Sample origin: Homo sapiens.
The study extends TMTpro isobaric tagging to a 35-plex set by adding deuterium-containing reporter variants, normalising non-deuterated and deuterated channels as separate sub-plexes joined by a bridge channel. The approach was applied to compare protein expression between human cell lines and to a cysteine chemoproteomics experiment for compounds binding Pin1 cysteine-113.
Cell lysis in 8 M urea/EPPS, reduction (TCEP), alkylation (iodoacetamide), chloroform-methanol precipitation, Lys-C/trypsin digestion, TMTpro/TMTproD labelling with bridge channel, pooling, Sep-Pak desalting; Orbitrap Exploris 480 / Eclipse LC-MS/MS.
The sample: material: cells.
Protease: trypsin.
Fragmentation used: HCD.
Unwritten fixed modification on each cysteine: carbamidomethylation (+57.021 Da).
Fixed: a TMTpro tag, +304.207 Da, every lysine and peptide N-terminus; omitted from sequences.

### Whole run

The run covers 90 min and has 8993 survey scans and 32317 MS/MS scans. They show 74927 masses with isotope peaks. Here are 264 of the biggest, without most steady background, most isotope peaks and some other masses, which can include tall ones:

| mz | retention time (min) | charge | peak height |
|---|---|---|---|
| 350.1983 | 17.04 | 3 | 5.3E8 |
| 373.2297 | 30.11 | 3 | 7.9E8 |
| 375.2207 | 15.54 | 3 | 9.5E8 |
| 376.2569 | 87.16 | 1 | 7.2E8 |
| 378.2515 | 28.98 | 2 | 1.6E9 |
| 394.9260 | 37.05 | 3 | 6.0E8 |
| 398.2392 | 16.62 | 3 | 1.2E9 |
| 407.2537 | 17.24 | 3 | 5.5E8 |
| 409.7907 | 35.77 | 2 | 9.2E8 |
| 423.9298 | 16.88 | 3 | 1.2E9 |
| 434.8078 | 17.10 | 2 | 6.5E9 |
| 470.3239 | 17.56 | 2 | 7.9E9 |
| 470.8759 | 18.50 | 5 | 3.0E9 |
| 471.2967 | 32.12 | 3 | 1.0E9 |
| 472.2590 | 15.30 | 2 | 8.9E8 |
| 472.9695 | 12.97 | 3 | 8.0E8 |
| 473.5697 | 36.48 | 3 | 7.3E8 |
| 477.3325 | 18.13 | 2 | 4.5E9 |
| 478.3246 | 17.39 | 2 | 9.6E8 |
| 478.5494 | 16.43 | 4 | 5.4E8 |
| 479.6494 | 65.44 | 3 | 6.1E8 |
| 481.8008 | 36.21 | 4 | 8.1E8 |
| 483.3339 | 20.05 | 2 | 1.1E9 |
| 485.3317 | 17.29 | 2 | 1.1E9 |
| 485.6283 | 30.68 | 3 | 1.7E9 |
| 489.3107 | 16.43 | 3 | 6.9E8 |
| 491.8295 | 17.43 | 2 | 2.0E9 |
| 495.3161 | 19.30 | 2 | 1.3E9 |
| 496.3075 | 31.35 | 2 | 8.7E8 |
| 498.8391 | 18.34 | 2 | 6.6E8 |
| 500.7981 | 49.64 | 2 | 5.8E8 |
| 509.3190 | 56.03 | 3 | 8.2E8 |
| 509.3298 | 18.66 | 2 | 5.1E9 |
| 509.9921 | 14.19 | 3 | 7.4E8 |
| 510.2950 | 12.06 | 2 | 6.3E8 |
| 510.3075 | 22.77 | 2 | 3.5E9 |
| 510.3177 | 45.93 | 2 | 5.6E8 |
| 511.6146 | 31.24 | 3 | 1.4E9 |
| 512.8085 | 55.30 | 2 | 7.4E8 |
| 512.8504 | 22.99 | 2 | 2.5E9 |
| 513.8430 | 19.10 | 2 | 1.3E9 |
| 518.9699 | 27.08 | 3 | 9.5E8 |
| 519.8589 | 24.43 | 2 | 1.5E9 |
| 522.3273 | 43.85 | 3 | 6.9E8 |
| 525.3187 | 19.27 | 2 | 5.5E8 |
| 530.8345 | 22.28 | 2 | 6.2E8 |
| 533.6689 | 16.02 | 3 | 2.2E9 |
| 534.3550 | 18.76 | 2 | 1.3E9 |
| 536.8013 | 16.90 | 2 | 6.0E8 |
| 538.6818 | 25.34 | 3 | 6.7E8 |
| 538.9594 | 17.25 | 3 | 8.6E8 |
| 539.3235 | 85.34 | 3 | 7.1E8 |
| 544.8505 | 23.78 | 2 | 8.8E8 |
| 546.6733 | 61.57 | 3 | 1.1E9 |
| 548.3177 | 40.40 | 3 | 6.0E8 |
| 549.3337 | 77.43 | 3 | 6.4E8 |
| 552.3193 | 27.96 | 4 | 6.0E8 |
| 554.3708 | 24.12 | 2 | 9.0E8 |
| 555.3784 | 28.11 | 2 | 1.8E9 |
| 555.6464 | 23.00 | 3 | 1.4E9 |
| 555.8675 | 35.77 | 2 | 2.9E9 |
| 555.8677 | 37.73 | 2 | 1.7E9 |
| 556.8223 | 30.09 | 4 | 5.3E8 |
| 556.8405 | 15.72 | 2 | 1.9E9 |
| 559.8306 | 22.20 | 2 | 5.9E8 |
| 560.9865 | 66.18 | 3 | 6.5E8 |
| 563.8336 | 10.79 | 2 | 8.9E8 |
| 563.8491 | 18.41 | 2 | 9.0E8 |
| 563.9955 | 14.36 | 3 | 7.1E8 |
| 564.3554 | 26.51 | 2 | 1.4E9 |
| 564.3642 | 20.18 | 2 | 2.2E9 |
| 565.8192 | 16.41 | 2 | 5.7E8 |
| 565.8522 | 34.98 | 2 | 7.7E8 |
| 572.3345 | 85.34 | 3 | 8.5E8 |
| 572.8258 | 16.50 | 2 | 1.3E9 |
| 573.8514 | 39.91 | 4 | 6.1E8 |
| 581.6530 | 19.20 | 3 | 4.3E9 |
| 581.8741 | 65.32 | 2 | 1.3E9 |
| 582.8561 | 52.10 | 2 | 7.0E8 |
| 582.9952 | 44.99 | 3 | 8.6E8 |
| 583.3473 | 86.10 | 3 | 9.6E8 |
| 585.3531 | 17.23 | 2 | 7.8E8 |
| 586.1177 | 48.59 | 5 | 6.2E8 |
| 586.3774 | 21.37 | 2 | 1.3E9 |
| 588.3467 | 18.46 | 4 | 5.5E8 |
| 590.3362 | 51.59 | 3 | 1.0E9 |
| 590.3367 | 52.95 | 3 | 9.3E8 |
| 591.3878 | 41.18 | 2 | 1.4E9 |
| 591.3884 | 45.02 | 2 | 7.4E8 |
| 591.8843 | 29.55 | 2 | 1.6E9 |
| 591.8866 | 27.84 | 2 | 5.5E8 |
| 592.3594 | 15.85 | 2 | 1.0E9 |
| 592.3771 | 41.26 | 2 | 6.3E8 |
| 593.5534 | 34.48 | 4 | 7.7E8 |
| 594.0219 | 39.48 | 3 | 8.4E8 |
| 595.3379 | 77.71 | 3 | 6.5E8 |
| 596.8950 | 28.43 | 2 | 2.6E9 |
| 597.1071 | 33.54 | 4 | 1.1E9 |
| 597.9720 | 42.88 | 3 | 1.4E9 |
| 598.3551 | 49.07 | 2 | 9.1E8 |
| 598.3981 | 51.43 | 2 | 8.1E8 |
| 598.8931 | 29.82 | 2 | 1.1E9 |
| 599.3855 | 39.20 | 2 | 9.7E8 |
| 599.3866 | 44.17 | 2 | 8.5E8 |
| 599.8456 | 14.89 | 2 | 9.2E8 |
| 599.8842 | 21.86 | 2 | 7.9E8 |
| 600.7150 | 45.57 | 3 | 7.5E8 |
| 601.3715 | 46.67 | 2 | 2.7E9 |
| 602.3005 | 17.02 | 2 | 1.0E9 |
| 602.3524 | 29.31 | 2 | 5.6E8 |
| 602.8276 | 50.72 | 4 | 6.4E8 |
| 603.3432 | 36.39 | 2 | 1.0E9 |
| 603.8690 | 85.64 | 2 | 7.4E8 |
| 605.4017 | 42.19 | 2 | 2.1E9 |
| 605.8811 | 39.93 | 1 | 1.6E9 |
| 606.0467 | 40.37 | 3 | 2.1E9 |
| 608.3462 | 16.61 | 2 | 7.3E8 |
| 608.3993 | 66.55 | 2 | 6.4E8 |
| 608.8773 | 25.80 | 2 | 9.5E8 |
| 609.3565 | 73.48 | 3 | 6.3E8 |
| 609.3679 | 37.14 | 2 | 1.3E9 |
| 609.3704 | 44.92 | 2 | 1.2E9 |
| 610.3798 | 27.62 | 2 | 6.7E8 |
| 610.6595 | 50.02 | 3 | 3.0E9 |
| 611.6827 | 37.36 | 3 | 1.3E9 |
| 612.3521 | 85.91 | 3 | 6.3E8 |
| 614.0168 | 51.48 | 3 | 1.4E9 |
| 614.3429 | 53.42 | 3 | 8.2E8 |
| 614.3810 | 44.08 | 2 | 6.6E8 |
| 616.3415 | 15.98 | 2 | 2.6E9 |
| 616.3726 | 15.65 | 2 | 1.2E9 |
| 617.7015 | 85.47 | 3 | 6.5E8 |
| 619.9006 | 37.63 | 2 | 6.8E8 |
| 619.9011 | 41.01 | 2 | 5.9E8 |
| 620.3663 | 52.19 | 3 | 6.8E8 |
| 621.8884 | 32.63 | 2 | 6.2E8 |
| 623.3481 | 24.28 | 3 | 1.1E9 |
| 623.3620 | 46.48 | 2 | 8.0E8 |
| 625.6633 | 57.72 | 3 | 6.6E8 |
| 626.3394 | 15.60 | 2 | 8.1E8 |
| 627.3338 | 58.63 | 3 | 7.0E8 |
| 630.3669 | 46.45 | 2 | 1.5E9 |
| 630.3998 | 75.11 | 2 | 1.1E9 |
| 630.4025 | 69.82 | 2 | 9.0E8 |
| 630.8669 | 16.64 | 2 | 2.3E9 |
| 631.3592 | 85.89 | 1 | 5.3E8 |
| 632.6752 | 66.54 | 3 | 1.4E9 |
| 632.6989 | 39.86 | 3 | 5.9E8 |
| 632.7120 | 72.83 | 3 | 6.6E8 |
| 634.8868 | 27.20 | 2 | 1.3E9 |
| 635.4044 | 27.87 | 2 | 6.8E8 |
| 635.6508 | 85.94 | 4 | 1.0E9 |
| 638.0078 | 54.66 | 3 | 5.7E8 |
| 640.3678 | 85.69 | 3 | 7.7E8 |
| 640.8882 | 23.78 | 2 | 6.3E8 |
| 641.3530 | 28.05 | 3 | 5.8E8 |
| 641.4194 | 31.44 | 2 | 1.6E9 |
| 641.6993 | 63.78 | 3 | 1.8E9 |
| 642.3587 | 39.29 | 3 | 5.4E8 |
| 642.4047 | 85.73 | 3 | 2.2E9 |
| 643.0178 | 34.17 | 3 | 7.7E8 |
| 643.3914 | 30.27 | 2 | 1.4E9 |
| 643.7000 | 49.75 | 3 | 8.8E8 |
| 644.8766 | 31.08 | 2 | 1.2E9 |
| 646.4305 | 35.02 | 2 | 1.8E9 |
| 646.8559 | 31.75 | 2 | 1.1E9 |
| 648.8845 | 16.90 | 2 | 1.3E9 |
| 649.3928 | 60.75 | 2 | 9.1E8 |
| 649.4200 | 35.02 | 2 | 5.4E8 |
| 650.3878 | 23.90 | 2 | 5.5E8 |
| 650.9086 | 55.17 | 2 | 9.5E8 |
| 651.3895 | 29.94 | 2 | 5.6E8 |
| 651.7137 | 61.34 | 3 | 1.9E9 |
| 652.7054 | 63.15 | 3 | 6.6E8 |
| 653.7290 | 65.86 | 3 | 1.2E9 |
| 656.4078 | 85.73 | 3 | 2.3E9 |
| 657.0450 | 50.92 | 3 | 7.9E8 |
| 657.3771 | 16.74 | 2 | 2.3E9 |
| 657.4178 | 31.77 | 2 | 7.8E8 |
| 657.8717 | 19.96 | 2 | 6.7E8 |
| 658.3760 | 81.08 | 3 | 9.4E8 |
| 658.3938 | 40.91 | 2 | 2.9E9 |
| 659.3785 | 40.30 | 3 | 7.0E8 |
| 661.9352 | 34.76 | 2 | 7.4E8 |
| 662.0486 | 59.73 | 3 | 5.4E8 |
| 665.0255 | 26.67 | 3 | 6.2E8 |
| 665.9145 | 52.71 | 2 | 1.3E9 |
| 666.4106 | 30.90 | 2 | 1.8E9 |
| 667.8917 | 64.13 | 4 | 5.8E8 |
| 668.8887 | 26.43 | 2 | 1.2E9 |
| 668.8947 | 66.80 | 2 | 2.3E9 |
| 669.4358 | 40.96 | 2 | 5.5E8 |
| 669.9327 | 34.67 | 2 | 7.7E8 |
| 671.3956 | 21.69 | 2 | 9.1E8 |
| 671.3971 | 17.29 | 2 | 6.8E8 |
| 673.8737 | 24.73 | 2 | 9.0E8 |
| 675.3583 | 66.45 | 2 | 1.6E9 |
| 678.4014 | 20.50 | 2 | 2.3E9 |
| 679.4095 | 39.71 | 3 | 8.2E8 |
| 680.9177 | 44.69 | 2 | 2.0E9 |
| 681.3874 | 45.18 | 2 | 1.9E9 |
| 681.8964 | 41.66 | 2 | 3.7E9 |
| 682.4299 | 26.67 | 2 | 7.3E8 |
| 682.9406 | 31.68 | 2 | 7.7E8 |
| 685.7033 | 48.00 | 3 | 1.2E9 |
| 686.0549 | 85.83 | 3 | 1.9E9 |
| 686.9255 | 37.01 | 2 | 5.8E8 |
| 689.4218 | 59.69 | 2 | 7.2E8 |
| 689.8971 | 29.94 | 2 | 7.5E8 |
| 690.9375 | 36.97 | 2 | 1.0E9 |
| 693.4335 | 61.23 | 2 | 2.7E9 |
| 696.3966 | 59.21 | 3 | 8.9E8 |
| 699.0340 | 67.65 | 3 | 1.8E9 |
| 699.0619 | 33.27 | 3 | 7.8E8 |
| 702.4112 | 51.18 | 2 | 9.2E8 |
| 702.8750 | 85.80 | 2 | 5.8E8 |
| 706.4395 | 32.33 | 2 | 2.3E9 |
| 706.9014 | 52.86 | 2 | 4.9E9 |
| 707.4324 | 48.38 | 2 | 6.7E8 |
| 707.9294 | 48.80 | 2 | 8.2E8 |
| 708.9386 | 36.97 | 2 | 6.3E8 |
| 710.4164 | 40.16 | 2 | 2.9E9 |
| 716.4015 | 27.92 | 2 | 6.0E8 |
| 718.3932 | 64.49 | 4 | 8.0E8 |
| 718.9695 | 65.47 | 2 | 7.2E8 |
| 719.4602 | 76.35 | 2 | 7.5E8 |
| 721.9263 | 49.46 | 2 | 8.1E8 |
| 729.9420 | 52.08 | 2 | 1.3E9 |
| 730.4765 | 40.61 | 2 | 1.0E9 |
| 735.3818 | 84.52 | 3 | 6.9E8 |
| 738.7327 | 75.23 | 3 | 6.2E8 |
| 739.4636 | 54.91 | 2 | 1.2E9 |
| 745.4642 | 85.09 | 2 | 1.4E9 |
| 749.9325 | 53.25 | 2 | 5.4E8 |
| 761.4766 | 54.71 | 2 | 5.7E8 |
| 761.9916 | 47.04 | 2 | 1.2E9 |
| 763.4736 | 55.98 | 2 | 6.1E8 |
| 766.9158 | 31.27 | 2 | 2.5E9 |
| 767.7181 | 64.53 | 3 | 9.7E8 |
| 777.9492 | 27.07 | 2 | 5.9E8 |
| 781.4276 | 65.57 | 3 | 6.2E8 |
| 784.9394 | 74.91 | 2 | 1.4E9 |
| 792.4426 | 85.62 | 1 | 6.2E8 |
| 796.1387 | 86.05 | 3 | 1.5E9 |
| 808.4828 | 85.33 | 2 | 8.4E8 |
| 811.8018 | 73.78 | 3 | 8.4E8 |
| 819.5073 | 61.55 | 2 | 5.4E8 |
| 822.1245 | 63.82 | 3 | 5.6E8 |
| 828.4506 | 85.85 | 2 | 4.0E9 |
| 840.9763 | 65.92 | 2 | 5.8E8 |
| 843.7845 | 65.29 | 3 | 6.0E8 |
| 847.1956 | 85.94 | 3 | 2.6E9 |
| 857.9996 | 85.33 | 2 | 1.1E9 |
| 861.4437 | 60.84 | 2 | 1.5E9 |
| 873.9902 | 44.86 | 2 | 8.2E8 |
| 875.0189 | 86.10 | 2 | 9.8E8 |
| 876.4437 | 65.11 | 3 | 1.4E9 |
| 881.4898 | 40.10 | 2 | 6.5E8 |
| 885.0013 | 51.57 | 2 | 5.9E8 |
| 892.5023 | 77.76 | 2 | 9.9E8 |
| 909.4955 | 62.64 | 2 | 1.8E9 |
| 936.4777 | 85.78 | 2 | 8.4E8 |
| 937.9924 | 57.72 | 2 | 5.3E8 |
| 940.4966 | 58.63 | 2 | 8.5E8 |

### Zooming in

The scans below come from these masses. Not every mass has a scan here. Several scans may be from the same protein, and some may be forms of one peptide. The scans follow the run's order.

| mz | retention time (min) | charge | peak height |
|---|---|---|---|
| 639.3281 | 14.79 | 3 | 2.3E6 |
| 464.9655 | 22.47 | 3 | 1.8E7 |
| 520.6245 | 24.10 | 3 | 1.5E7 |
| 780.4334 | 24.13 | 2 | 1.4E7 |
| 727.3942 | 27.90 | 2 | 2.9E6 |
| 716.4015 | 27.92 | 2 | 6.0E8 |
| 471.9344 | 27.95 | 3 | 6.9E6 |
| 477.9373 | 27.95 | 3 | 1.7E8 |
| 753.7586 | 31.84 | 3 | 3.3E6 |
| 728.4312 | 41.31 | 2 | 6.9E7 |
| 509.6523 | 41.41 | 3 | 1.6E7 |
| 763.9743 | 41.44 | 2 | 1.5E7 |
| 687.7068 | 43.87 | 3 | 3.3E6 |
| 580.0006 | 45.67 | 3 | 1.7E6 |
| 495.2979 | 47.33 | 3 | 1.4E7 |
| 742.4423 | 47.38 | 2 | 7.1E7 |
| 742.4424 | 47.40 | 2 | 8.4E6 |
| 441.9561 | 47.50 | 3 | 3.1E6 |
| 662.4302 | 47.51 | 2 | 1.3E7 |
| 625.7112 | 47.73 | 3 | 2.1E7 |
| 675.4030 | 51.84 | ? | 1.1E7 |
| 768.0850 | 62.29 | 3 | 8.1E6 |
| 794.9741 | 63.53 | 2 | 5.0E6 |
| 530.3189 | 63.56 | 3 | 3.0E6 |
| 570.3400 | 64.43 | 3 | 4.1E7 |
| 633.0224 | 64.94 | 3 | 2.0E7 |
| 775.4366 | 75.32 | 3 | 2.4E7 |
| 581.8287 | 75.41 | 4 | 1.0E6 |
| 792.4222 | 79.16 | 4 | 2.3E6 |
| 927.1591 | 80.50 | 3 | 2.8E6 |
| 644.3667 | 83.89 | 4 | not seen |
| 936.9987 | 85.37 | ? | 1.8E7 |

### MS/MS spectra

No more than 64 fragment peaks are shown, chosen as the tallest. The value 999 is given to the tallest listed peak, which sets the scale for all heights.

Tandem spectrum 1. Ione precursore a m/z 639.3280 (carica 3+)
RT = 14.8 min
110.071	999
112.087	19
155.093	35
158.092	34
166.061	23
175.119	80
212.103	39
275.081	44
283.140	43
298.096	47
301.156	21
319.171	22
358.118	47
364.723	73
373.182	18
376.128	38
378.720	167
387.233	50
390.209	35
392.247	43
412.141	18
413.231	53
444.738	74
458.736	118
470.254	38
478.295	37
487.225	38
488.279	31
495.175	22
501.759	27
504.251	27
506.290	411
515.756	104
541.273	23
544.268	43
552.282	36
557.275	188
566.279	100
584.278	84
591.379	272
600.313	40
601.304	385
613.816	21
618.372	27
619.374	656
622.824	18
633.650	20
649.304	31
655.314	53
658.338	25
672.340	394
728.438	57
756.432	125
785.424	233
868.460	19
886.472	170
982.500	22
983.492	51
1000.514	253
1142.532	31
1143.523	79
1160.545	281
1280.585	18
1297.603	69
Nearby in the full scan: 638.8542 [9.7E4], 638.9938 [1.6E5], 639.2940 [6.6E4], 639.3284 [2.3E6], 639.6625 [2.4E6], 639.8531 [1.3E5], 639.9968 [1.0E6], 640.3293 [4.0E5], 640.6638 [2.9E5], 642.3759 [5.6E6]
Assigned peaks: 175.12 [y1], 319.17 [y3], 390.21 [y4], 504.25 [y5], 601.30 [y6], 301.16 [y6++], 672.34 [y7], 785.42 [y8], 886.47 [y9], 1000.51 [y10], 1160.55 [y11], 1297.60 [y12], 649.30 [y12++], 392.25 [b1], 506.29 [b2], 619.37 [b3], 756.43 [b4], 378.72 [b4++], 458.74 [b5++], 515.76 [b6++], 566.28 [b7++], 622.82 [b8++], 658.34 [b9++], 158.09 [y1-NH3], 373.18 [y4-NH3], 487.23 [y5-NH3], 584.28 [y6-NH3], 655.31 [y7-NH3], 868.46 [y9-H2O], 982.50 [y10-H2O], 983.49 [y10-NH3], 1142.53 [y11-H2O], 1143.52 [y11-NH3], 1280.59 [y12-NH3], 488.28 [b2-H2O], 557.28 [b7-H2O++], 613.82 [b8-H2O++], 478.30 [a2], 591.38 [a3], 728.44 [a4], 633.65 [prec-NH3+++], 212.10 [internal PN], 275.08 [internal CN], 283.14 [internal APN], 298.10 [internal HC], 358.12 [internal CNT-H2O], 376.13 [internal CNT], 412.14 [internal HCN], 110.07 [imm. H], 112.09 [imm. R-NH3]
Match: SNIHCNTIAPNAGSR
Assignment confidence: 0.99
Close rivals: none

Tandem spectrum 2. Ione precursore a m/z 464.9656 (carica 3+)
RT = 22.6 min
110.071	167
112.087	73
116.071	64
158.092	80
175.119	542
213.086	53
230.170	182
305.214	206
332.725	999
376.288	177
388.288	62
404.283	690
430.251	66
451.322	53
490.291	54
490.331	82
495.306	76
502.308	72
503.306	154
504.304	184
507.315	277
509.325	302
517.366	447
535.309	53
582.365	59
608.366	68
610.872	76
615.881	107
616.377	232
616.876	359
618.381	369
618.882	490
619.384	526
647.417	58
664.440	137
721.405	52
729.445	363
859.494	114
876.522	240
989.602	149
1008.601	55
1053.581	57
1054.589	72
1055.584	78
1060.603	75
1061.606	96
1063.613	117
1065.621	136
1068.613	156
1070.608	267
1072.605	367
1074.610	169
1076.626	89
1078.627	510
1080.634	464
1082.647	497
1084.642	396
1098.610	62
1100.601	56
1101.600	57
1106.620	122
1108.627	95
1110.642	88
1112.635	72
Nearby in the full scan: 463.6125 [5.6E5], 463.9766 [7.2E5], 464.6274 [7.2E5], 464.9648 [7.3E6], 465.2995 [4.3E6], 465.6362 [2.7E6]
Assigned peaks: 175.12 [y1], 664.44 [y3], 332.73 [y3++], 876.52 [y5], 989.60 [y6], 495.31 [y6++], 404.28 [b1], 517.37 [b2], 729.45 [b4], 158.09 [y1-NH3], 647.42 [y3-NH3], 859.49 [y5-NH3], 430.25 [y5-NH3++], 376.29 [a1], 112.09 [imm. R-NH3], 305.21 [cleaved tag]
Match: VLPDGKR
Assignment confidence: 0.85
Close rivals: none of these, probability 0.15

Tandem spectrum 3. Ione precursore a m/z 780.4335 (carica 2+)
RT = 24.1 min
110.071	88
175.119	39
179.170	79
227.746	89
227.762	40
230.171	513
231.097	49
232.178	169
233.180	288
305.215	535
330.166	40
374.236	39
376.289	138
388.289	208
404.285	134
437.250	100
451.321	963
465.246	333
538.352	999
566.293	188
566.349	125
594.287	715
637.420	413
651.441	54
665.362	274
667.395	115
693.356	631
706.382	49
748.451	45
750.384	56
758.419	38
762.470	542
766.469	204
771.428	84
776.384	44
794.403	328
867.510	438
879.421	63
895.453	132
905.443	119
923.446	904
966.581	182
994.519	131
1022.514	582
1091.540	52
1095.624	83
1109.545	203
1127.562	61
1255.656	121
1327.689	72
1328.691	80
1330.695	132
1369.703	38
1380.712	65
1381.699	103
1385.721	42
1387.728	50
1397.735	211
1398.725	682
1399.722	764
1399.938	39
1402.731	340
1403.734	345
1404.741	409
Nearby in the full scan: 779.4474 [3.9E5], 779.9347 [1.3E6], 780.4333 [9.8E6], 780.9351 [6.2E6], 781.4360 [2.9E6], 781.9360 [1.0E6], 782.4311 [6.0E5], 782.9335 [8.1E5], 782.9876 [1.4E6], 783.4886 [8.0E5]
Assigned peaks: 451.32 [y1], 538.35 [y2], 637.42 [y3], 766.47 [y4], 867.51 [y5], 966.58 [y6], 1095.62 [y7], 465.25 [b1], 594.29 [b2], 693.36 [b3], 794.40 [b4], 923.45 [b5], 1022.51 [b6], 1109.55 [b7], 748.45 [y4-H2O], 905.44 [b5-H2O], 1091.54 [b7-H2O], 437.25 [a1], 566.29 [a2], 665.36 [a3], 895.45 [a5], 994.52 [a6], 771.43 [prec-H2O++], 231.10 [internal TE], 330.17 [internal EVT], 305.22 [cleaved tag]
Match: CEVTEVSK
Assignment confidence: 0.99
Close rivals: none

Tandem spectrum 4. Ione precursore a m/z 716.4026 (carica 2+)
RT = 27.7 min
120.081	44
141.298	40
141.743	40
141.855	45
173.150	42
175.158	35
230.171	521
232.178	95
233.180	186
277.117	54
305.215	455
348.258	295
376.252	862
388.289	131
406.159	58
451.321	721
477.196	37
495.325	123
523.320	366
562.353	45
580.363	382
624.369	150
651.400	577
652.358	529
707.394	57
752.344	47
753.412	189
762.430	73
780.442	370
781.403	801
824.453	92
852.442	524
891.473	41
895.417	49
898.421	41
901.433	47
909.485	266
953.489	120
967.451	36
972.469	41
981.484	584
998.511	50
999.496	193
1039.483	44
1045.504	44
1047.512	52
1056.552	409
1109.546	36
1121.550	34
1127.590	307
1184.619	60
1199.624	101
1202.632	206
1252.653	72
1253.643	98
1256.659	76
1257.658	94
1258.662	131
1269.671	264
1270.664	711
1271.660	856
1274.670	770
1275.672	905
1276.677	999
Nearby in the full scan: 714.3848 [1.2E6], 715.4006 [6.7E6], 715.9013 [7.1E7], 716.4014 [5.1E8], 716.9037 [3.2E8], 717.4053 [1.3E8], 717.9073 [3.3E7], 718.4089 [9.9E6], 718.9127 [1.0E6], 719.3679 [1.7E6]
Assigned peaks: 451.32 [y1], 580.36 [y2], 651.40 [y3], 780.44 [y4], 909.49 [y5], 1056.55 [y6], 376.25 [b1], 523.32 [b2], 652.36 [b3], 781.40 [b4], 852.44 [b5], 981.48 [b6], 562.35 [y2-H2O], 762.43 [y4-H2O], 891.47 [y5-H2O], 348.26 [a1], 495.33 [a2], 624.37 [a3], 753.41 [a4], 824.45 [a5], 953.49 [a6], 707.39 [prec-H2O++], 277.12 [internal FE], 406.16 [internal FEE], 477.20 [internal FEEA], 120.08 [imm. F], 305.22 [cleaved tag]
Match: AFEEAEK
Assignment confidence: 0.99
Close rivals: none

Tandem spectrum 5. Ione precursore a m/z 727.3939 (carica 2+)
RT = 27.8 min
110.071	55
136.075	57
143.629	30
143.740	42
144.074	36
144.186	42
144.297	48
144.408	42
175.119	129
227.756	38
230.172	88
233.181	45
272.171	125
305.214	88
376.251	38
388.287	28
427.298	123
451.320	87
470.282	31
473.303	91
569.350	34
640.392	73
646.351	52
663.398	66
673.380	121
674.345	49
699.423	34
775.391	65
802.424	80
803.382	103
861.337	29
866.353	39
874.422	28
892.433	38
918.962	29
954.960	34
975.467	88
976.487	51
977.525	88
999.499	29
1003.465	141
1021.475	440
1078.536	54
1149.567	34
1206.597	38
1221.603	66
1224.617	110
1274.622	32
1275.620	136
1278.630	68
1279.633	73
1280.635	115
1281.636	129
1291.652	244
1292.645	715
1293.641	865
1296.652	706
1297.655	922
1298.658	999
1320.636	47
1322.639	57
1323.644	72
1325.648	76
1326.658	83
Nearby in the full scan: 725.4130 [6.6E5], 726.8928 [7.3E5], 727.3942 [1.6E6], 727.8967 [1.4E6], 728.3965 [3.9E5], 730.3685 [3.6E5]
Assigned peaks: 451.32 [y1], 673.38 [y3], 802.42 [y4], 1078.54 [y6], 376.25 [b1], 1003.47 [b6], 975.47 [a6], 305.21 [cleaved tag]
Match: AFEEAEK + a sodium ion in place of a proton (+21.982 Da) (site open)
Assignment confidence: 0.40
Close rivals: none of these, probability 0.60

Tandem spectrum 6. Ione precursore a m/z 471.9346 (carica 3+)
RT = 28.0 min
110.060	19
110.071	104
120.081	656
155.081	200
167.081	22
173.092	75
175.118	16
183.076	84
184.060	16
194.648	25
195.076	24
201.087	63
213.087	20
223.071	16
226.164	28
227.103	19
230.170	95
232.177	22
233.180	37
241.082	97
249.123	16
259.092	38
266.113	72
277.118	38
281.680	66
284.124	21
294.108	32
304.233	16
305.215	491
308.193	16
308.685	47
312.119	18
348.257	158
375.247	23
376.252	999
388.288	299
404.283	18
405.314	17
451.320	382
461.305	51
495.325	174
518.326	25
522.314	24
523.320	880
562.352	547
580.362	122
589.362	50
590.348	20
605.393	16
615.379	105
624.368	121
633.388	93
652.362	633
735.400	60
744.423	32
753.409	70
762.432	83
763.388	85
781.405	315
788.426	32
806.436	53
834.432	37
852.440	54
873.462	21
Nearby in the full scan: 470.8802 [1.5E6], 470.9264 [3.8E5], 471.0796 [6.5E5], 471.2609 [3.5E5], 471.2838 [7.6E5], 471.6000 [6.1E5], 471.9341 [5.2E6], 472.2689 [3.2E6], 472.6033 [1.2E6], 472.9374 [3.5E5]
Against scan 4, this peptide measures about 18.01 Da lighter. The peaks in common include scan 4's b1, b2, b3, b4, b5 and y1. Shifted by that mass: that scan's y2 to 562.35, y3 to 633.39, y4 to 762.43.
Assigned peaks: 451.32 [y1], 226.16 [y1++], 562.35 [y2], 281.68 [y2++], 633.39 [y3], 762.43 [y4], 376.25 [b1], 523.32 [b2], 652.36 [b3], 781.41 [b4], 852.44 [b5], 615.38 [y3-H2O], 308.19 [y3-H2O++], 308.69 [y3-NH3++], 744.42 [y4-H2O], 873.46 [y5-H2O], 763.39 [b4-H2O], 834.43 [b5-H2O], 348.26 [a1], 495.33 [a2], 624.37 [a3], 753.41 [a4], 155.08 [internal AE[Dehydrated]-CO], 173.09 [internal EA-CO], 183.08 [internal AE[Dehydrated]], 201.09 [internal EA], 241.08 [internal EE-H2O], 249.12 [internal FE-CO], 259.09 [internal EE], 277.12 [internal FE], 294.11 [internal EAE[Dehydrated]-H2O], 312.12 [internal EAE[Dehydrated]], 120.08 [imm. F], 305.22 [cleaved tag]
Match: AFEEAE[Dehydrated]K
Assignment confidence: 0.90
Close rivals: none

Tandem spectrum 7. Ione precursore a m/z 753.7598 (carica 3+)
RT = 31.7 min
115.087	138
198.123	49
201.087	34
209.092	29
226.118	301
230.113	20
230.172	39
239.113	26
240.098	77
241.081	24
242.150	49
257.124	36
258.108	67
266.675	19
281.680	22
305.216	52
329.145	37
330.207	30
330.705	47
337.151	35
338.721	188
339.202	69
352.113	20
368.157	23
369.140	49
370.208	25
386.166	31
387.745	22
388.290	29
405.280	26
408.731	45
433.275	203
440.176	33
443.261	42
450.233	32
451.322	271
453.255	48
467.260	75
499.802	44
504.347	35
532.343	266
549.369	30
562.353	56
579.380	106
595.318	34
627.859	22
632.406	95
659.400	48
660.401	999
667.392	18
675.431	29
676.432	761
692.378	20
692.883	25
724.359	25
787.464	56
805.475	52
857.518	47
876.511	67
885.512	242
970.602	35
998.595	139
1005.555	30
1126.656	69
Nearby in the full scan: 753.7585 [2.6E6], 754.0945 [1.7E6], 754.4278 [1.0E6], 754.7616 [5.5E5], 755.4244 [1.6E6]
Assigned peaks: 451.32 [y1], 579.38 [y2], 676.43 [y3], 338.72 [y3++], 805.48 [y4], 876.51 [y5], 1005.56 [y6], 433.28 [b1], 532.34 [b2], 660.40 [b3], 885.51 [b5], 998.60 [b6], 1126.66 [b7], 562.35 [y2-NH3], 281.68 [y2-NH3++], 659.40 [y3-NH3], 330.21 [y3-NH3++], 787.46 [y4-H2O], 405.28 [a1], 504.35 [a2], 632.41 [a3], 857.52 [a5], 970.60 [a6], 198.12 [internal QP-CO], 201.09 [internal EA], 226.12 [internal QP], 230.11 [internal QE-CO], 240.10 [internal QE-H2O], 242.15 [internal QL], 257.12 [internal QQ], 258.11 [internal QE], 329.15 [internal QEA], 339.20 [internal PQL], 368.16 [internal QQE-H2O], 370.21 [internal QLQ], 386.17 [internal QQE], 467.26 [internal QPQL], 595.32 [internal PQLQQ], 724.36 [internal PQLQQE], 305.22 [cleaved tag]
Match: QVQPQLQQEAEPQK
Assignment confidence: 0.99
Close rivals: none

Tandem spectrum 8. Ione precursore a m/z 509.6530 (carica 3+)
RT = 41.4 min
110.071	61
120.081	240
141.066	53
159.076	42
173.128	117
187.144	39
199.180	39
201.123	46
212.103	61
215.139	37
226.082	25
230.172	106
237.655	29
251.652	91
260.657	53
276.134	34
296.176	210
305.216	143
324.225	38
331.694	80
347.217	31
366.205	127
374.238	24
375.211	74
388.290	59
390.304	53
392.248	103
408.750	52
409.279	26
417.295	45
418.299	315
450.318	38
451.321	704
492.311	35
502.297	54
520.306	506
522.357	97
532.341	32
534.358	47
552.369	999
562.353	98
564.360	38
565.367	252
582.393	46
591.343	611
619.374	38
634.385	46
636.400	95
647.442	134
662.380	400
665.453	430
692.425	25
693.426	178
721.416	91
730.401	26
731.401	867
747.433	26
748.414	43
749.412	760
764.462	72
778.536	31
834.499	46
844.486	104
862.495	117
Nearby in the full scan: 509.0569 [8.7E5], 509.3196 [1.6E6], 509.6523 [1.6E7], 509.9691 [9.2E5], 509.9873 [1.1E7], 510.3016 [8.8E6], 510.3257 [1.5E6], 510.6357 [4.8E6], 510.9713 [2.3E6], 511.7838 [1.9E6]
Assigned peaks: 451.32 [y1], 552.37 [y2], 665.45 [y3], 778.54 [y4], 392.25 [b1], 520.31 [b2], 591.34 [b3], 662.38 [b4], 749.41 [b5], 862.50 [b6], 534.36 [y2-H2O], 647.44 [y3-H2O], 324.23 [y3-H2O++], 502.30 [b2-H2O], 731.40 [b5-H2O], 844.49 [b6-H2O], 492.31 [a2], 634.39 [a4], 721.42 [a5], 834.50 [a6], 141.07 [internal AS-H2O], 159.08 [internal AS], 173.13 [internal SI-CO], 187.14 [internal LT-CO], 201.12 [internal SI], 215.14 [internal LT], 305.22 [cleaved tag]
Match: SQAASILTK
Assignment confidence: 0.99
Close rivals: none

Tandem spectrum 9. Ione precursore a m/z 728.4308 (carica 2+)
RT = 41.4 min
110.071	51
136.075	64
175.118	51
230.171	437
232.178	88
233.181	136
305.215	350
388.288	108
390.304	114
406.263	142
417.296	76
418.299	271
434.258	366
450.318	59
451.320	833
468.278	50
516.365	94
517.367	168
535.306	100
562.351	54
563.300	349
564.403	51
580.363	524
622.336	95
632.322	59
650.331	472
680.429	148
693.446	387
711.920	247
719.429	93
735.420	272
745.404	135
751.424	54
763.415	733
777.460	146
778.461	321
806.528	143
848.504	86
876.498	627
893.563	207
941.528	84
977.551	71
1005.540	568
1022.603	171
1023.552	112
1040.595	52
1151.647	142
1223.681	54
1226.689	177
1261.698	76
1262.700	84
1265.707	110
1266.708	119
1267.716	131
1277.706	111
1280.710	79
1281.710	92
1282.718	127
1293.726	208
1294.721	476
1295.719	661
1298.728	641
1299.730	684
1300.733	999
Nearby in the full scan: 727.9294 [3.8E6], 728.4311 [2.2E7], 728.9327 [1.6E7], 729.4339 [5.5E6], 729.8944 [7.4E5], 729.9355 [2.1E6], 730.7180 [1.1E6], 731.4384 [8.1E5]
Assigned peaks: 451.32 [y1], 580.36 [y2], 693.45 [y3], 806.53 [y4], 893.56 [y5], 1022.60 [y6], 434.26 [b1], 563.30 [b2], 650.33 [b3], 763.42 [b4], 876.50 [b5], 1005.54 [b6], 562.35 [y2-H2O], 632.32 [b3-H2O], 745.40 [b4-H2O], 406.26 [a1], 535.31 [a2], 622.34 [a3], 735.42 [a4], 848.50 [a5], 977.55 [a6], 719.43 [prec-H2O++], 305.22 [cleaved tag]
Match: EESLLEK
Assignment confidence: 0.75
Close rivals: EESIIEK, probability 0.20
Leucine and isoleucine cannot be told apart here.

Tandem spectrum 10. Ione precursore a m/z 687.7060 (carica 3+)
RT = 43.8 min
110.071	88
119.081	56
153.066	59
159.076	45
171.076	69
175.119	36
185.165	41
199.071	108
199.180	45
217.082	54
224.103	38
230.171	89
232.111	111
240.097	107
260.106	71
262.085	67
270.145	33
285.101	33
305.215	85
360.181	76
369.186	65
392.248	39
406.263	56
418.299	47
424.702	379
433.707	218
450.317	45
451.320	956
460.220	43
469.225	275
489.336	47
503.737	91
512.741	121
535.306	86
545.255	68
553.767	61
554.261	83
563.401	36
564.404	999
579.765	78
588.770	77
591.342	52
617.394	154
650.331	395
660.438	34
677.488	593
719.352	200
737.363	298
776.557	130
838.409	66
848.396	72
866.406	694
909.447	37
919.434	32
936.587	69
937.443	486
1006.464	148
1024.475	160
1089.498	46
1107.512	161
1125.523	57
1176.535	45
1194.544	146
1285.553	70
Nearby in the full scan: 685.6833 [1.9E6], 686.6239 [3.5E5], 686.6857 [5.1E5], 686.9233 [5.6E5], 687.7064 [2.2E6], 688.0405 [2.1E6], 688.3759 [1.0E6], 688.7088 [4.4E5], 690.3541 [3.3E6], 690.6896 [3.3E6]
Assigned peaks: 451.32 [y1], 564.40 [y2], 677.49 [y3], 776.56 [y4], 936.59 [y5], 406.26 [b1], 535.31 [b2], 650.33 [b3], 737.36 [b4], 866.41 [b5], 937.44 [b6], 1024.48 [b7], 1125.52 [b8], 1285.55 [b9], 719.35 [b4-H2O], 848.40 [b5-H2O], 919.43 [b6-H2O], 1006.46 [b7-H2O], 1107.51 [b8-H2O], 838.41 [a5], 909.45 [a6], 159.08 [internal AS], 199.07 [internal SE-H2O], 217.08 [internal SE], 232.11 [internal CV-CO], 260.11 [internal CV], 262.09 [internal TC], 305.22 [cleaved tag]
Match: TEDSEASTCVIIK
Assignment confidence: 0.99
Close rivals: none

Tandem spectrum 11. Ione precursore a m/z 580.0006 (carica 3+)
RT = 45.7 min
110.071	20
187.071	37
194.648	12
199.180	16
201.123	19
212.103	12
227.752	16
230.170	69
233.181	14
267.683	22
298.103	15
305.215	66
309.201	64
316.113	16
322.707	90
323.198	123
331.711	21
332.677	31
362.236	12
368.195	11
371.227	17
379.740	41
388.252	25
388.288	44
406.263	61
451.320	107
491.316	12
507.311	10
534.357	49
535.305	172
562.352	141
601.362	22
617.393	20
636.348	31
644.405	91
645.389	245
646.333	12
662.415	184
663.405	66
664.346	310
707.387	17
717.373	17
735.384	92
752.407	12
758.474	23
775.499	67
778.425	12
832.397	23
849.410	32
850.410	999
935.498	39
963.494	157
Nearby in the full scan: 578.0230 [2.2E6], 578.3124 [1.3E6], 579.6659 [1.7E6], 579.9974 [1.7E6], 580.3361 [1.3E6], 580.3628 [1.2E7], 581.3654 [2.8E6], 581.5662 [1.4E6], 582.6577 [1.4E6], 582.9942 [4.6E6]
Assigned peaks: 451.32 [y1], 534.36 [y2], 267.68 [y2++], 662.42 [y3], 331.71 [y3++], 775.50 [y4], 388.25 [y4++], 406.26 [b1], 535.31 [b2], 664.35 [b3], 735.38 [b4], 850.41 [b5], 963.49 [b6], 644.41 [y3-H2O], 645.39 [y3-NH3], 322.71 [y3-H2O++], 323.20 [y3-NH3++], 758.47 [y4-NH3], 379.74 [y4-NH3++], 646.33 [b3-H2O], 717.37 [b4-H2O], 832.40 [b5-H2O], 507.31 [a2], 636.35 [a3], 707.39 [a4], 935.50 [a6], 187.07 [internal AD], 212.10 [internal QT[Dehydrated]], 298.10 [internal EAD-H2O], 316.11 [internal EAD], 305.22 [cleaved tag]
Match: TEEADLLQT[Dehydrated]K
Assignment confidence: 0.90
Close rivals: none

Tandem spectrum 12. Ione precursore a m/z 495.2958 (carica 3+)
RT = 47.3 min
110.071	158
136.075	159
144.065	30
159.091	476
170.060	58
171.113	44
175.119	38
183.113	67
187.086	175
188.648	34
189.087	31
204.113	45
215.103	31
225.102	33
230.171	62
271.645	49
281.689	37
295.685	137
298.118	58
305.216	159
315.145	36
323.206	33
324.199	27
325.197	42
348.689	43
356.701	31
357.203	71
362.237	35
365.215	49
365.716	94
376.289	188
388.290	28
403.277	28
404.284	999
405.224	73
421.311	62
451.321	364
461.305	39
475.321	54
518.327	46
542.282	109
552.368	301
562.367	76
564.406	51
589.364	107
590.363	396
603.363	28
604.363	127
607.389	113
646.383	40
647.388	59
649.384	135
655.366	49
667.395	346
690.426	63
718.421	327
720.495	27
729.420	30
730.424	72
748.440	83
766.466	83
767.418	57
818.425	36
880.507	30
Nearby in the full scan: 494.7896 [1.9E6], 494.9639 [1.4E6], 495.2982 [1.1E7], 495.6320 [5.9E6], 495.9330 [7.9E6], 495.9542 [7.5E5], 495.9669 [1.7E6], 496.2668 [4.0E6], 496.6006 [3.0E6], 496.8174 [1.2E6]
Assigned peaks: 451.32 [y1], 552.37 [y2], 667.40 [y3], 766.47 [y4], 404.28 [b1], 590.36 [b2], 718.42 [b3], 649.38 [y3-H2O], 325.20 [y3-H2O++], 376.29 [a1], 562.37 [a2], 690.43 [a3], 215.10 [internal VD], 315.15 [internal WQ], 159.09 [imm. W], 305.22 [cleaved tag]
Match: VWQVDTK
Assignment confidence: 0.99
Close rivals: none

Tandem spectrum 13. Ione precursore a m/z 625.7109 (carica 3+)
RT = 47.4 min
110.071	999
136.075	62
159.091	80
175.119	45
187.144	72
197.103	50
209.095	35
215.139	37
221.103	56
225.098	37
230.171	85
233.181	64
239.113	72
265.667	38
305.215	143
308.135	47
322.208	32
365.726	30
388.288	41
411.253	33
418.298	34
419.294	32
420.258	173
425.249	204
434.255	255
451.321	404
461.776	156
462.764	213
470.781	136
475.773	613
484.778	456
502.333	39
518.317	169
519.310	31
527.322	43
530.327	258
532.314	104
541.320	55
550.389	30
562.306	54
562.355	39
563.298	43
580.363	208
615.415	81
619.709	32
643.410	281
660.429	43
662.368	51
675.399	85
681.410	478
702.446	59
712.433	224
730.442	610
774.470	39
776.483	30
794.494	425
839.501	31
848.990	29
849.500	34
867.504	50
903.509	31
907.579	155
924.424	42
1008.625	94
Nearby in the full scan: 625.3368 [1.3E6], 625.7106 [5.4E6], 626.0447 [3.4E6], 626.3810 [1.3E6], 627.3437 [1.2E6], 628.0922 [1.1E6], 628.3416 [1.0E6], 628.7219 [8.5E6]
Assigned peaks: 451.32 [y1], 580.36 [y2], 681.41 [y3], 794.49 [y4], 907.58 [y5], 1008.63 [y6], 530.33 [b2], 643.41 [b3], 730.44 [b4], 867.50 [b5], 434.26 [b5++], 484.78 [b6++], 541.32 [b7++], 562.36 [y2-H2O], 776.48 [y4-H2O], 712.43 [b4-H2O], 425.25 [b5-H2O++], 475.77 [b6-H2O++], 532.31 [b7-H2O++], 502.33 [a2], 615.42 [a3], 702.45 [a4], 839.50 [a5], 619.71 [prec-H2O+++], 187.14 [internal TI-CO], 197.10 [internal SH-CO], 215.14 [internal TI], 221.10 [internal HT-H2O], 225.10 [internal SH], 239.11 [internal HT], 110.07 [imm. H], 305.22 [cleaved tag]
Match: PQLSHTILTEK
Assignment confidence: 0.90
Close rivals: none

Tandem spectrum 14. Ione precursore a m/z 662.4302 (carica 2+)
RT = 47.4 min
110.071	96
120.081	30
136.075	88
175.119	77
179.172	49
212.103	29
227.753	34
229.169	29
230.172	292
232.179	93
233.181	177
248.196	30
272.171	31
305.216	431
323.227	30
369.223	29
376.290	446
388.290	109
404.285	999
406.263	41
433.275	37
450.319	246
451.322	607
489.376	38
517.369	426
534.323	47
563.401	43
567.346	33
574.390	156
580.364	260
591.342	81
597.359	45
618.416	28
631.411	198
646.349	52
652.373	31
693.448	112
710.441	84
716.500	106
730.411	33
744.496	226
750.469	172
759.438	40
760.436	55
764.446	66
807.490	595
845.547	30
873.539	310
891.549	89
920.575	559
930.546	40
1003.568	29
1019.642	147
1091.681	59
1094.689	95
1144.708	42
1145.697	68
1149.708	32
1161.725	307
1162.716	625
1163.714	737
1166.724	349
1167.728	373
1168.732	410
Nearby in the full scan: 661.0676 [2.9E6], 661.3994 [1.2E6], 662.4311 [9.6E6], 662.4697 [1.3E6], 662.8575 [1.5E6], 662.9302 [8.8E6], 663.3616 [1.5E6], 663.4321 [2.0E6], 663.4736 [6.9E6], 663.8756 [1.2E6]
Assigned peaks: 451.32 [y1], 580.36 [y2], 693.45 [y3], 750.47 [y4], 807.49 [y5], 920.58 [y6], 404.29 [b1], 517.37 [b2], 574.39 [b3], 631.41 [b4], 744.50 [b5], 873.54 [b6], 376.29 [a1], 489.38 [a2], 716.50 [a5], 845.55 [a6], 305.22 [cleaved tag]
Match: VIGGLEK
Assignment confidence: 0.99
Close rivals: none

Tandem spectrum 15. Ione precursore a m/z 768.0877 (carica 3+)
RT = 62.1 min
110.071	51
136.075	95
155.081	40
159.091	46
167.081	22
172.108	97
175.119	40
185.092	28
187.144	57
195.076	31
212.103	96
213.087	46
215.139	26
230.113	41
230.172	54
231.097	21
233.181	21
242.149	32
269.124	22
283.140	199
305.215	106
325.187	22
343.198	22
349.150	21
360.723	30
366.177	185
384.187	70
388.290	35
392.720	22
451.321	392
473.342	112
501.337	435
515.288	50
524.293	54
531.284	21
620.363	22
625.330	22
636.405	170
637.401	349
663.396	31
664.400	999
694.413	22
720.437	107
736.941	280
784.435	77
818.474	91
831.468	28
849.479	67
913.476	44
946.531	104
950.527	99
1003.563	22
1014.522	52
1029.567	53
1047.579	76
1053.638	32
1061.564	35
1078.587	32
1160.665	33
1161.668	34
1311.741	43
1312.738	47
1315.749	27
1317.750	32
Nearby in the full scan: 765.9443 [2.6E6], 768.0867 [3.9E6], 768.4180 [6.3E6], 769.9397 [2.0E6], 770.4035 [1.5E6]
Assigned peaks: 451.32 [y1], 637.40 [y2], 784.44 [y3], 392.72 [y3++], 913.48 [y4], 1014.52 [y5], 501.34 [b2], 664.40 [b3], 818.47 [b5], 946.53 [b6], 1047.58 [b7], 1160.67 [b8], 720.44 [y3-CH4SO], 360.72 [y3-CH4SO++], 849.48 [y4-CH4SO], 950.53 [y5-CH4SO], 1078.59 [y6-CH4SO], 1029.57 [b7-H2O], 473.34 [a2], 636.41 [a3], 155.08 [internal PG], 187.14 [internal TL-CO], 212.10 [internal QT-H2O], 213.09 [internal TE-H2O], 215.14 [internal TL], 230.11 [internal QT], 231.10 [internal TE], 242.15 [internal LQ], 283.14 [internal PGQ], 325.19 [internal QTL-H2O], 343.20 [internal QTL], 384.19 [internal PGQT], 625.33 [internal PGQTLQ], 136.08 [imm. Y], 159.09 [imm. W], 305.22 [cleaved tag], 1161.67 [b8 iso1]
Match: PVYPGQTLQTEM[Oxidation]WK
Assignment confidence: 0.99
Close rivals: none

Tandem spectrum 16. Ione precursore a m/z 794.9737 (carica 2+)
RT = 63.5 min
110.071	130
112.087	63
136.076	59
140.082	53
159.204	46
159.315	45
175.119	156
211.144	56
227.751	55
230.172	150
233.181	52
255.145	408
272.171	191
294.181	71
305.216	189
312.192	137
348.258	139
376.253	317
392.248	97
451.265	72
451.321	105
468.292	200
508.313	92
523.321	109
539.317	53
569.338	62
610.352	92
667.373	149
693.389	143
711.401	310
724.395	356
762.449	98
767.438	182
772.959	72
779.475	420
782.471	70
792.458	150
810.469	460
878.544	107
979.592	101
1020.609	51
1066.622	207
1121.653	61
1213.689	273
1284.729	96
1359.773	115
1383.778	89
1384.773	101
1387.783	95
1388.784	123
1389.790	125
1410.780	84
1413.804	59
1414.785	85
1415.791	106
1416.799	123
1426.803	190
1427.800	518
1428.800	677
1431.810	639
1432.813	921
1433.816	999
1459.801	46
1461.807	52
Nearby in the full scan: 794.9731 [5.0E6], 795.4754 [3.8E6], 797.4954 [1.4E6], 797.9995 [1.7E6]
Assigned peaks: 175.12 [y1], 272.17 [y2], 468.29 [y4], 569.34 [y5], 779.48 [y7], 878.54 [y8], 979.59 [y9], 1066.62 [y10], 1213.69 [y11], 376.25 [b1], 523.32 [b2], 610.35 [b3], 711.40 [b4], 810.47 [b5], 1020.61 [b7], 1121.65 [b8], 255.15 [y2-NH3], 451.27 [y4-NH3], 762.45 [y7-NH3], 693.39 [b4-H2O], 792.46 [b5-H2O], 348.26 [a1], 782.47 [a5], 294.18 [internal PVP], 312.19 [internal PLT], 508.31 [internal PLTPV], 112.09 [imm. R-NH3], 305.22 [cleaved tag]
Match: AFSTVPLTPVPR
Assignment confidence: 0.99
Close rivals: none

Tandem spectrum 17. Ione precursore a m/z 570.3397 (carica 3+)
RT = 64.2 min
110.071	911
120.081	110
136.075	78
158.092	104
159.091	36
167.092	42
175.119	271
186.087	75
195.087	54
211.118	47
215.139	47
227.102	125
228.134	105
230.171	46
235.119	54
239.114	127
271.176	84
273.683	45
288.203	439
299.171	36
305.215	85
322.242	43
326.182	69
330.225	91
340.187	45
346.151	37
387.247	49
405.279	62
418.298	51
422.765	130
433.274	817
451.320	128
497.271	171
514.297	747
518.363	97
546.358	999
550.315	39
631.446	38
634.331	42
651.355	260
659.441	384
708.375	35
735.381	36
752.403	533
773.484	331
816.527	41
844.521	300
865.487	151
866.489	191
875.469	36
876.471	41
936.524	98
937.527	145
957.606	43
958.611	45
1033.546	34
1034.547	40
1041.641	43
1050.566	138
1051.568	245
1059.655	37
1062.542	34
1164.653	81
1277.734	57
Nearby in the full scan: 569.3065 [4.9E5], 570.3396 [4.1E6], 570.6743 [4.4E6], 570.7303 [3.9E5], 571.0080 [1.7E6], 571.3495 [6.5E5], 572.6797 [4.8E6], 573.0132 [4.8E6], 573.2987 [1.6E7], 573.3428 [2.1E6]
Assigned peaks: 175.12 [y1], 288.20 [y2], 514.30 [y4], 651.36 [y5], 326.18 [y5++], 752.40 [y6], 865.49 [y7], 936.52 [y8], 1050.57 [y9], 433.27 [b1], 546.36 [b2], 659.44 [b3], 773.48 [b4], 844.52 [b5], 957.61 [b6], 158.09 [y1-NH3], 271.18 [y2-NH3], 497.27 [y4-NH3], 634.33 [y5-NH3], 735.38 [y6-NH3], 1033.55 [y9-NH3], 405.28 [a1], 518.36 [a2], 631.45 [a3], 816.53 [a5], 186.09 [internal NA], 211.12 [internal TH-CO], 215.14 [internal IT], 227.10 [internal PE], 228.13 [internal LN], 235.12 [internal HP], 239.11 [internal TH], 299.17 [internal LNA], 340.19 [internal PEI], 110.07 [imm. H], 305.22 [cleaved tag], 958.61 [b6 iso1], 1034.55 [y9-NH3 iso1]
Match: QLLNAITHPEIR
Assignment confidence: 0.99
Close rivals: none

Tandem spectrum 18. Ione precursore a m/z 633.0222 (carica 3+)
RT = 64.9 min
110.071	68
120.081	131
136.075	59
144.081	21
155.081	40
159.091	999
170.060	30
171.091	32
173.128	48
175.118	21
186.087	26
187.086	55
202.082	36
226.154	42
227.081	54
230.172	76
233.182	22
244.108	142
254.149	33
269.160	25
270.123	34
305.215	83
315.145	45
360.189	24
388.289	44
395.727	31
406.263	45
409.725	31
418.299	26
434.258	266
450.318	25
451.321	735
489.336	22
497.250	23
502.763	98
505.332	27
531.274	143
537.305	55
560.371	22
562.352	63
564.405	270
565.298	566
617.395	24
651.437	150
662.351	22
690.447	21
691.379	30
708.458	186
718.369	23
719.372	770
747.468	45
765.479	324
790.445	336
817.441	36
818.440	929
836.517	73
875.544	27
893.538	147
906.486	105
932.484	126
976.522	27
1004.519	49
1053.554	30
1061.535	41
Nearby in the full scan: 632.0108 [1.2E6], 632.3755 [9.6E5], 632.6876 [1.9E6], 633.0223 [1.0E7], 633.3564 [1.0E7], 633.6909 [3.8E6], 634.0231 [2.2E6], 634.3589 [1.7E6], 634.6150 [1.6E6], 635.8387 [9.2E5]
Assigned peaks: 451.32 [y1], 564.41 [y2], 651.44 [y3], 708.46 [y4], 765.48 [y5], 836.52 [y6], 893.54 [y7], 434.26 [b1], 565.30 [b2], 662.35 [b3], 719.37 [b4], 818.44 [b5], 1004.52 [b6], 1061.54 [b7], 690.45 [y4-H2O], 747.47 [y5-H2O], 406.26 [a1], 537.31 [a2], 691.38 [a4], 790.45 [a5], 976.52 [a6], 155.08 [internal PG], 186.09 [internal GAG], 202.08 [internal GGS], 244.11 [internal WG], 254.15 [internal PGV], 315.15 [internal WGA], 497.25 [internal PGVWG], 159.09 [imm. W], 305.22 [cleaved tag]
Match: EMPGVWGAGGSLK
Assignment confidence: 0.99
Close rivals: none

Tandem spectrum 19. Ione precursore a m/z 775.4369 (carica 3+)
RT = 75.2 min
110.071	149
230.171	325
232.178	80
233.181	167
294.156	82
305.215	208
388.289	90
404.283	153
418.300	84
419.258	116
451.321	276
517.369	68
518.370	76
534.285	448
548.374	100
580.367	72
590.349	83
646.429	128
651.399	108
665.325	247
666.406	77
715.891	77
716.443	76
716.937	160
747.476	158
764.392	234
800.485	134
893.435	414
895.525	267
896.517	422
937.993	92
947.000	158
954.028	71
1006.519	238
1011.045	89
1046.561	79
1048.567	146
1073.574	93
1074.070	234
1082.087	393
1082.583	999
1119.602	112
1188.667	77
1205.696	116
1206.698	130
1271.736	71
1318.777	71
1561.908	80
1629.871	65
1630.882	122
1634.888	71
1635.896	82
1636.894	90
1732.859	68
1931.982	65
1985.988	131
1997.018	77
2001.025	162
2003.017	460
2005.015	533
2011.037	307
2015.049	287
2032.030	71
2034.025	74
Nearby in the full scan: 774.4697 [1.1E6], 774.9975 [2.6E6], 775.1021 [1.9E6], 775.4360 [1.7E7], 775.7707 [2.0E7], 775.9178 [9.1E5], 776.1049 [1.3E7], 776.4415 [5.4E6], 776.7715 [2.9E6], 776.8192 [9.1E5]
Assigned peaks: 451.32 [y1], 580.37 [y2], 651.40 [y3], 895.53 [y5], 1205.70 [y8], 1318.78 [y9], 716.44 [y10++], 419.26 [b1], 534.29 [b2], 665.33 [b3], 764.39 [b4], 893.44 [b5], 1006.52 [b6], 1119.60 [b7], 1188.67 [y8-NH3], 305.22 [cleaved tag], 1206.70 [y8 iso1]
Match: NDMVELLGPRPFAEK
Assignment confidence: 0.99
Close rivals: none

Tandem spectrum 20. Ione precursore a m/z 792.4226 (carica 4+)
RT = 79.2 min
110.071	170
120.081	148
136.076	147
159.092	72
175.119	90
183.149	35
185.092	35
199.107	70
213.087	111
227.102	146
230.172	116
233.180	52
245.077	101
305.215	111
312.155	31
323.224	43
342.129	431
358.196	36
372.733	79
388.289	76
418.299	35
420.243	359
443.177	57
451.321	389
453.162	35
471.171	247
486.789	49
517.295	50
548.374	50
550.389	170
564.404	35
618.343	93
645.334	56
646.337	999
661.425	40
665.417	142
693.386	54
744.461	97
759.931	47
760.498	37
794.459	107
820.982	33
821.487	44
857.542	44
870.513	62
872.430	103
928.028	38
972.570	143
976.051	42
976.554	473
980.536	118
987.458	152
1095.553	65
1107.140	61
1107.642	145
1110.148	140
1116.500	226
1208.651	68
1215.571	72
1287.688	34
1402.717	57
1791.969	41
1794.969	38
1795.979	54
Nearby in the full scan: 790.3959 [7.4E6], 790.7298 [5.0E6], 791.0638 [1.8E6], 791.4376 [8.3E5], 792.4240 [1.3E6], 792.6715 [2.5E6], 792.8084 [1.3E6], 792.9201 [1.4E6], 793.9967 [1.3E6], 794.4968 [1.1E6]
Assigned peaks: 451.32 [y1], 550.39 [y2], 665.42 [y3], 794.46 [y4], 980.54 [y5], 1208.65 [y7], 820.98 [y8++], 870.51 [y9++], 928.03 [y10++], 976.55 [y11++], 420.24 [b1], 517.30 [b2], 646.34 [b3], 872.43 [b5], 987.46 [b6], 1116.50 [b7], 1215.57 [b8], 618.34 [a3], 185.09 [internal PD-CO], 199.11 [internal PE-CO], 213.09 [internal PD], 227.10 [internal PE], 245.08 [internal ED], 312.16 [internal VPD], 342.13 [internal PED], 471.17 [internal EPED], 661.43 [internal KLD], 744.46 [internal PDVK], 857.54 [internal PDVKL], 972.57 [internal PDVKLD], 159.09 [imm. W], 305.22 [cleaved tag], 821.49 [y8++ iso1]
Match: DPEPEDEVPDVKLDWEDVK
Assignment confidence: 0.99
Close rivals: none

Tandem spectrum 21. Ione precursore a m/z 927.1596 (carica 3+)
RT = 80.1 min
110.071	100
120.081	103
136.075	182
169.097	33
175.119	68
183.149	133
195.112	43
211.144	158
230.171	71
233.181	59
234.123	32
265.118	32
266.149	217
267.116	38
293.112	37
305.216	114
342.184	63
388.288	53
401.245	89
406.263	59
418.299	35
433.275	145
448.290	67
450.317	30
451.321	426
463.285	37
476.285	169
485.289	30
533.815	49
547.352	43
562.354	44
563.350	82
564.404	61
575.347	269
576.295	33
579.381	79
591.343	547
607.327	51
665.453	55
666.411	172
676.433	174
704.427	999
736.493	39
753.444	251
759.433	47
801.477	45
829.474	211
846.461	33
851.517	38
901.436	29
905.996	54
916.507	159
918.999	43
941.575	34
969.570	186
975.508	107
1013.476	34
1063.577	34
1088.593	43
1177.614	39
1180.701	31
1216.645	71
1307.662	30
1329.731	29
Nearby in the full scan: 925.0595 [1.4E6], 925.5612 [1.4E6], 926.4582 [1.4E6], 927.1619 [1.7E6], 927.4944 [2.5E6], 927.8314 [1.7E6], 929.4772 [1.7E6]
Assigned peaks: 451.32 [y1], 579.38 [y2], 666.41 [y3], 753.44 [y4], 916.51 [y5], 1063.58 [y6], 1177.61 [y7], 406.26 [b1], 463.29 [b2], 591.34 [b3], 704.43 [b4], 801.48 [b5], 969.57 [b7], 562.35 [y2-NH3], 563.35 [a3], 676.43 [a4], 941.58 [a7], 169.10 [internal PA], 183.15 [internal IP-CO], 195.11 [internal PP], 211.14 [internal IP], 265.12 [internal YE-CO], 266.15 [internal PPA], 293.11 [internal YE], 342.18 [internal PIM], 476.29 [internal PPAPI], 607.33 [internal PPAPIM], 120.08 [imm. F], 136.08 [imm. Y], 305.22 [cleaved tag]
Match: TGQIPPAPIMYENFYSSQK
Assignment confidence: 0.99
Close rivals: none

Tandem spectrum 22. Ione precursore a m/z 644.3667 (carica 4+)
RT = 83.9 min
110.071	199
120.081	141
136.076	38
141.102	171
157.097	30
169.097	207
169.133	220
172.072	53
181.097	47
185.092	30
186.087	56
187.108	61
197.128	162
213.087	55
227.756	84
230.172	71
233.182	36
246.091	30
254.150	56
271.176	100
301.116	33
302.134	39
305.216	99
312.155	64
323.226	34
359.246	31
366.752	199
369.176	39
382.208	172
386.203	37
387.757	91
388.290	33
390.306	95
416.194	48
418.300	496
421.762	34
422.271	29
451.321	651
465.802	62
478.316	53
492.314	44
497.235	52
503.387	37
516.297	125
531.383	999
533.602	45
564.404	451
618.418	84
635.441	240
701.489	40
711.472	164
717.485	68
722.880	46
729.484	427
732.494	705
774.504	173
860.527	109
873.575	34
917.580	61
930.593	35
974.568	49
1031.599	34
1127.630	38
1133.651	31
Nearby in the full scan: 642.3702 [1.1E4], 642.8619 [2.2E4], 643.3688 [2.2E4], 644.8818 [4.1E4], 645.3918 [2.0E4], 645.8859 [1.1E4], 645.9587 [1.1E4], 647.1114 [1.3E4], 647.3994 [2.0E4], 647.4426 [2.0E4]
Assigned peaks: 451.32 [y1], 564.40 [y2], 635.44 [y3], 732.49 [y4], 366.75 [y4++], 917.58 [y6], 418.30 [b1], 531.38 [b2], 729.48 [b4], 860.53 [b5], 974.57 [b6], 1031.60 [b7], 618.42 [y3-NH3], 422.27 [y5-NH3++], 711.47 [b4-H2O], 390.31 [a1], 503.39 [a2], 701.49 [a4], 141.10 [internal PA-CO], 157.10 [internal VG], 169.10 [internal PA], 169.13 [internal PV-CO], 172.07 [internal NG], 185.09 [internal DP-CO], 186.09 [internal GQ], 187.11 [internal SV], 197.13 [internal PV], 213.09 [internal DP], 246.09 [internal MN], 254.15 [internal PVG], 301.12 [internal NGE], 302.13 [internal SVD], 312.16 [internal VDP], 369.18 [internal DPVG], 382.21 [internal PVGQ], 305.22 [cleaved tag]
Match: ILPTMNGESVDPVGQPALK
Assignment confidence: 0.99
Close rivals: none

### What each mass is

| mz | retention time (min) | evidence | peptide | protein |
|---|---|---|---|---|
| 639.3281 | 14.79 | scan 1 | SNIHCNTIAPNAGSR | HSD17B4 |
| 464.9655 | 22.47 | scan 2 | VLPDGKR | AAMP |
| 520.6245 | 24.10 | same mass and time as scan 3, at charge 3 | CEVTEVSK | AHSA1 |
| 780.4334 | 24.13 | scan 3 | CEVTEVSK | AHSA1 |
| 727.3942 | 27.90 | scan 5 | AFEEAEK and a sodium ion in place of a proton (+21.982 Da), position not fixed by the fragments (only a guess) | VCP, if the peptide is right |
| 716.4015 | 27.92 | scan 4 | AFEEAEK | VCP |
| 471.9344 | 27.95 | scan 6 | AFEEAE[Dehydrated]K | VCP |
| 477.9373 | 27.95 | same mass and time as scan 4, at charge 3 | AFEEAEK | VCP |
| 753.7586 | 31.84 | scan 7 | QVQPQLQQEAEPQK | CIZ1 |
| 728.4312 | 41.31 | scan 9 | EESLLEK (I or L uncertain) | SMC2 (or a close relative) |
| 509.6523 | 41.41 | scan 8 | SQAASILTK | SMC2 |
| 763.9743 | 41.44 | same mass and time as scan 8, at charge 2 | SQAASILTK | SMC2 |
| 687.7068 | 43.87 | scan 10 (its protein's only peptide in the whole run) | TEDSEASTCVIIK | PREPL (rests on one peptide) |
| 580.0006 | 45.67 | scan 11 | TEEADLLQT[Dehydrated]K | SMC2 |
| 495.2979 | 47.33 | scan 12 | VWQVDTK | AAMP |
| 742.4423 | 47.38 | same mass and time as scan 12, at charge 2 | VWQVDTK | AAMP |
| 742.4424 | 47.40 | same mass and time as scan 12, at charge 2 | VWQVDTK | AAMP |
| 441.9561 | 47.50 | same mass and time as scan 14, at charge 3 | VIGGLEK | AFG3L2 |
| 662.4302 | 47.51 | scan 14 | VIGGLEK | AFG3L2 |
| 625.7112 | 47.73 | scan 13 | PQLSHTILTEK | - |
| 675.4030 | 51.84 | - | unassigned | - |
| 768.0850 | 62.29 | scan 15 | PVYPGQTLQTEM[Oxidation]WK | HSD17B4 |
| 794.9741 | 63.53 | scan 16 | AFSTVPLTPVPR | CIZ1 |
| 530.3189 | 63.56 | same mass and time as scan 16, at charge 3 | AFSTVPLTPVPR | CIZ1 |
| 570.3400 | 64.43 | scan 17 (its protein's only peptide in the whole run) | QLLNAITHPEIR | DCAKD (rests on one peptide) |
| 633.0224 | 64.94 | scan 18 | EMPGVWGAGGSLK | CIZ1 |
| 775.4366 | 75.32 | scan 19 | NDMVELLGPRPFAEK | AFG3L2 |
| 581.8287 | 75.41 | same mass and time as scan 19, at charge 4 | NDMVELLGPRPFAEK | AFG3L2 |
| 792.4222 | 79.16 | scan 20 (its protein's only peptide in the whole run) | DPEPEDEVPDVKLDWEDVK | MRPS5 (rests on one peptide) |
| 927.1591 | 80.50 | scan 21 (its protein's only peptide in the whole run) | TGQIPPAPIMYENFYSSQK | PSTPIP2 (rests on one peptide) |
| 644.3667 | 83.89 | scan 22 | ILPTMNGESVDPVGQPALK | AHSA1 |
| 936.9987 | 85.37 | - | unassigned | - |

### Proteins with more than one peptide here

- Scans 1 and 15: 2 peptides of Peroxisomal multifunctional enzyme type 2 (HSD17B4, P51659). These scans cover residues 185-199 and 566-579 of its 736 residues.
- Scans 2 and 12: 2 peptides of Angio-associated migratory cell protein (AAMP, Q13685). These scans cover residues 160-166 and 223-229 of its 434 residues.
- Scans 3 and 22: 2 peptides of Activator of 90 kDa heat shock protein ATPase homolog 1 (AHSA1, O95433). These scans cover residues 56-63 and 164-182 of its 338 residues.
- Scans 7, 16 and 18: 3 peptides of Cip1-interacting zinc finger protein (CIZ1, Q9ULV3). These scans cover residues 360-373, 537-549 and 560-571 of its 898 residues.
- Scans 8, 9 and 11: 3 peptides of Structural maintenance of chromosomes protein 2 (SMC2, O95347). These scans cover residues 475-481, 669-677 and 723-732 of its 1197 residues. 1 of the peptides could also come from a close relative.
- Scans 14 and 19: 2 peptides of Mitochondrial inner membrane m-AAA protease component AFG3L2 (AFG3L2, Q9Y4W6). These scans cover residues 552-558 and 739-753 of its 797 residues.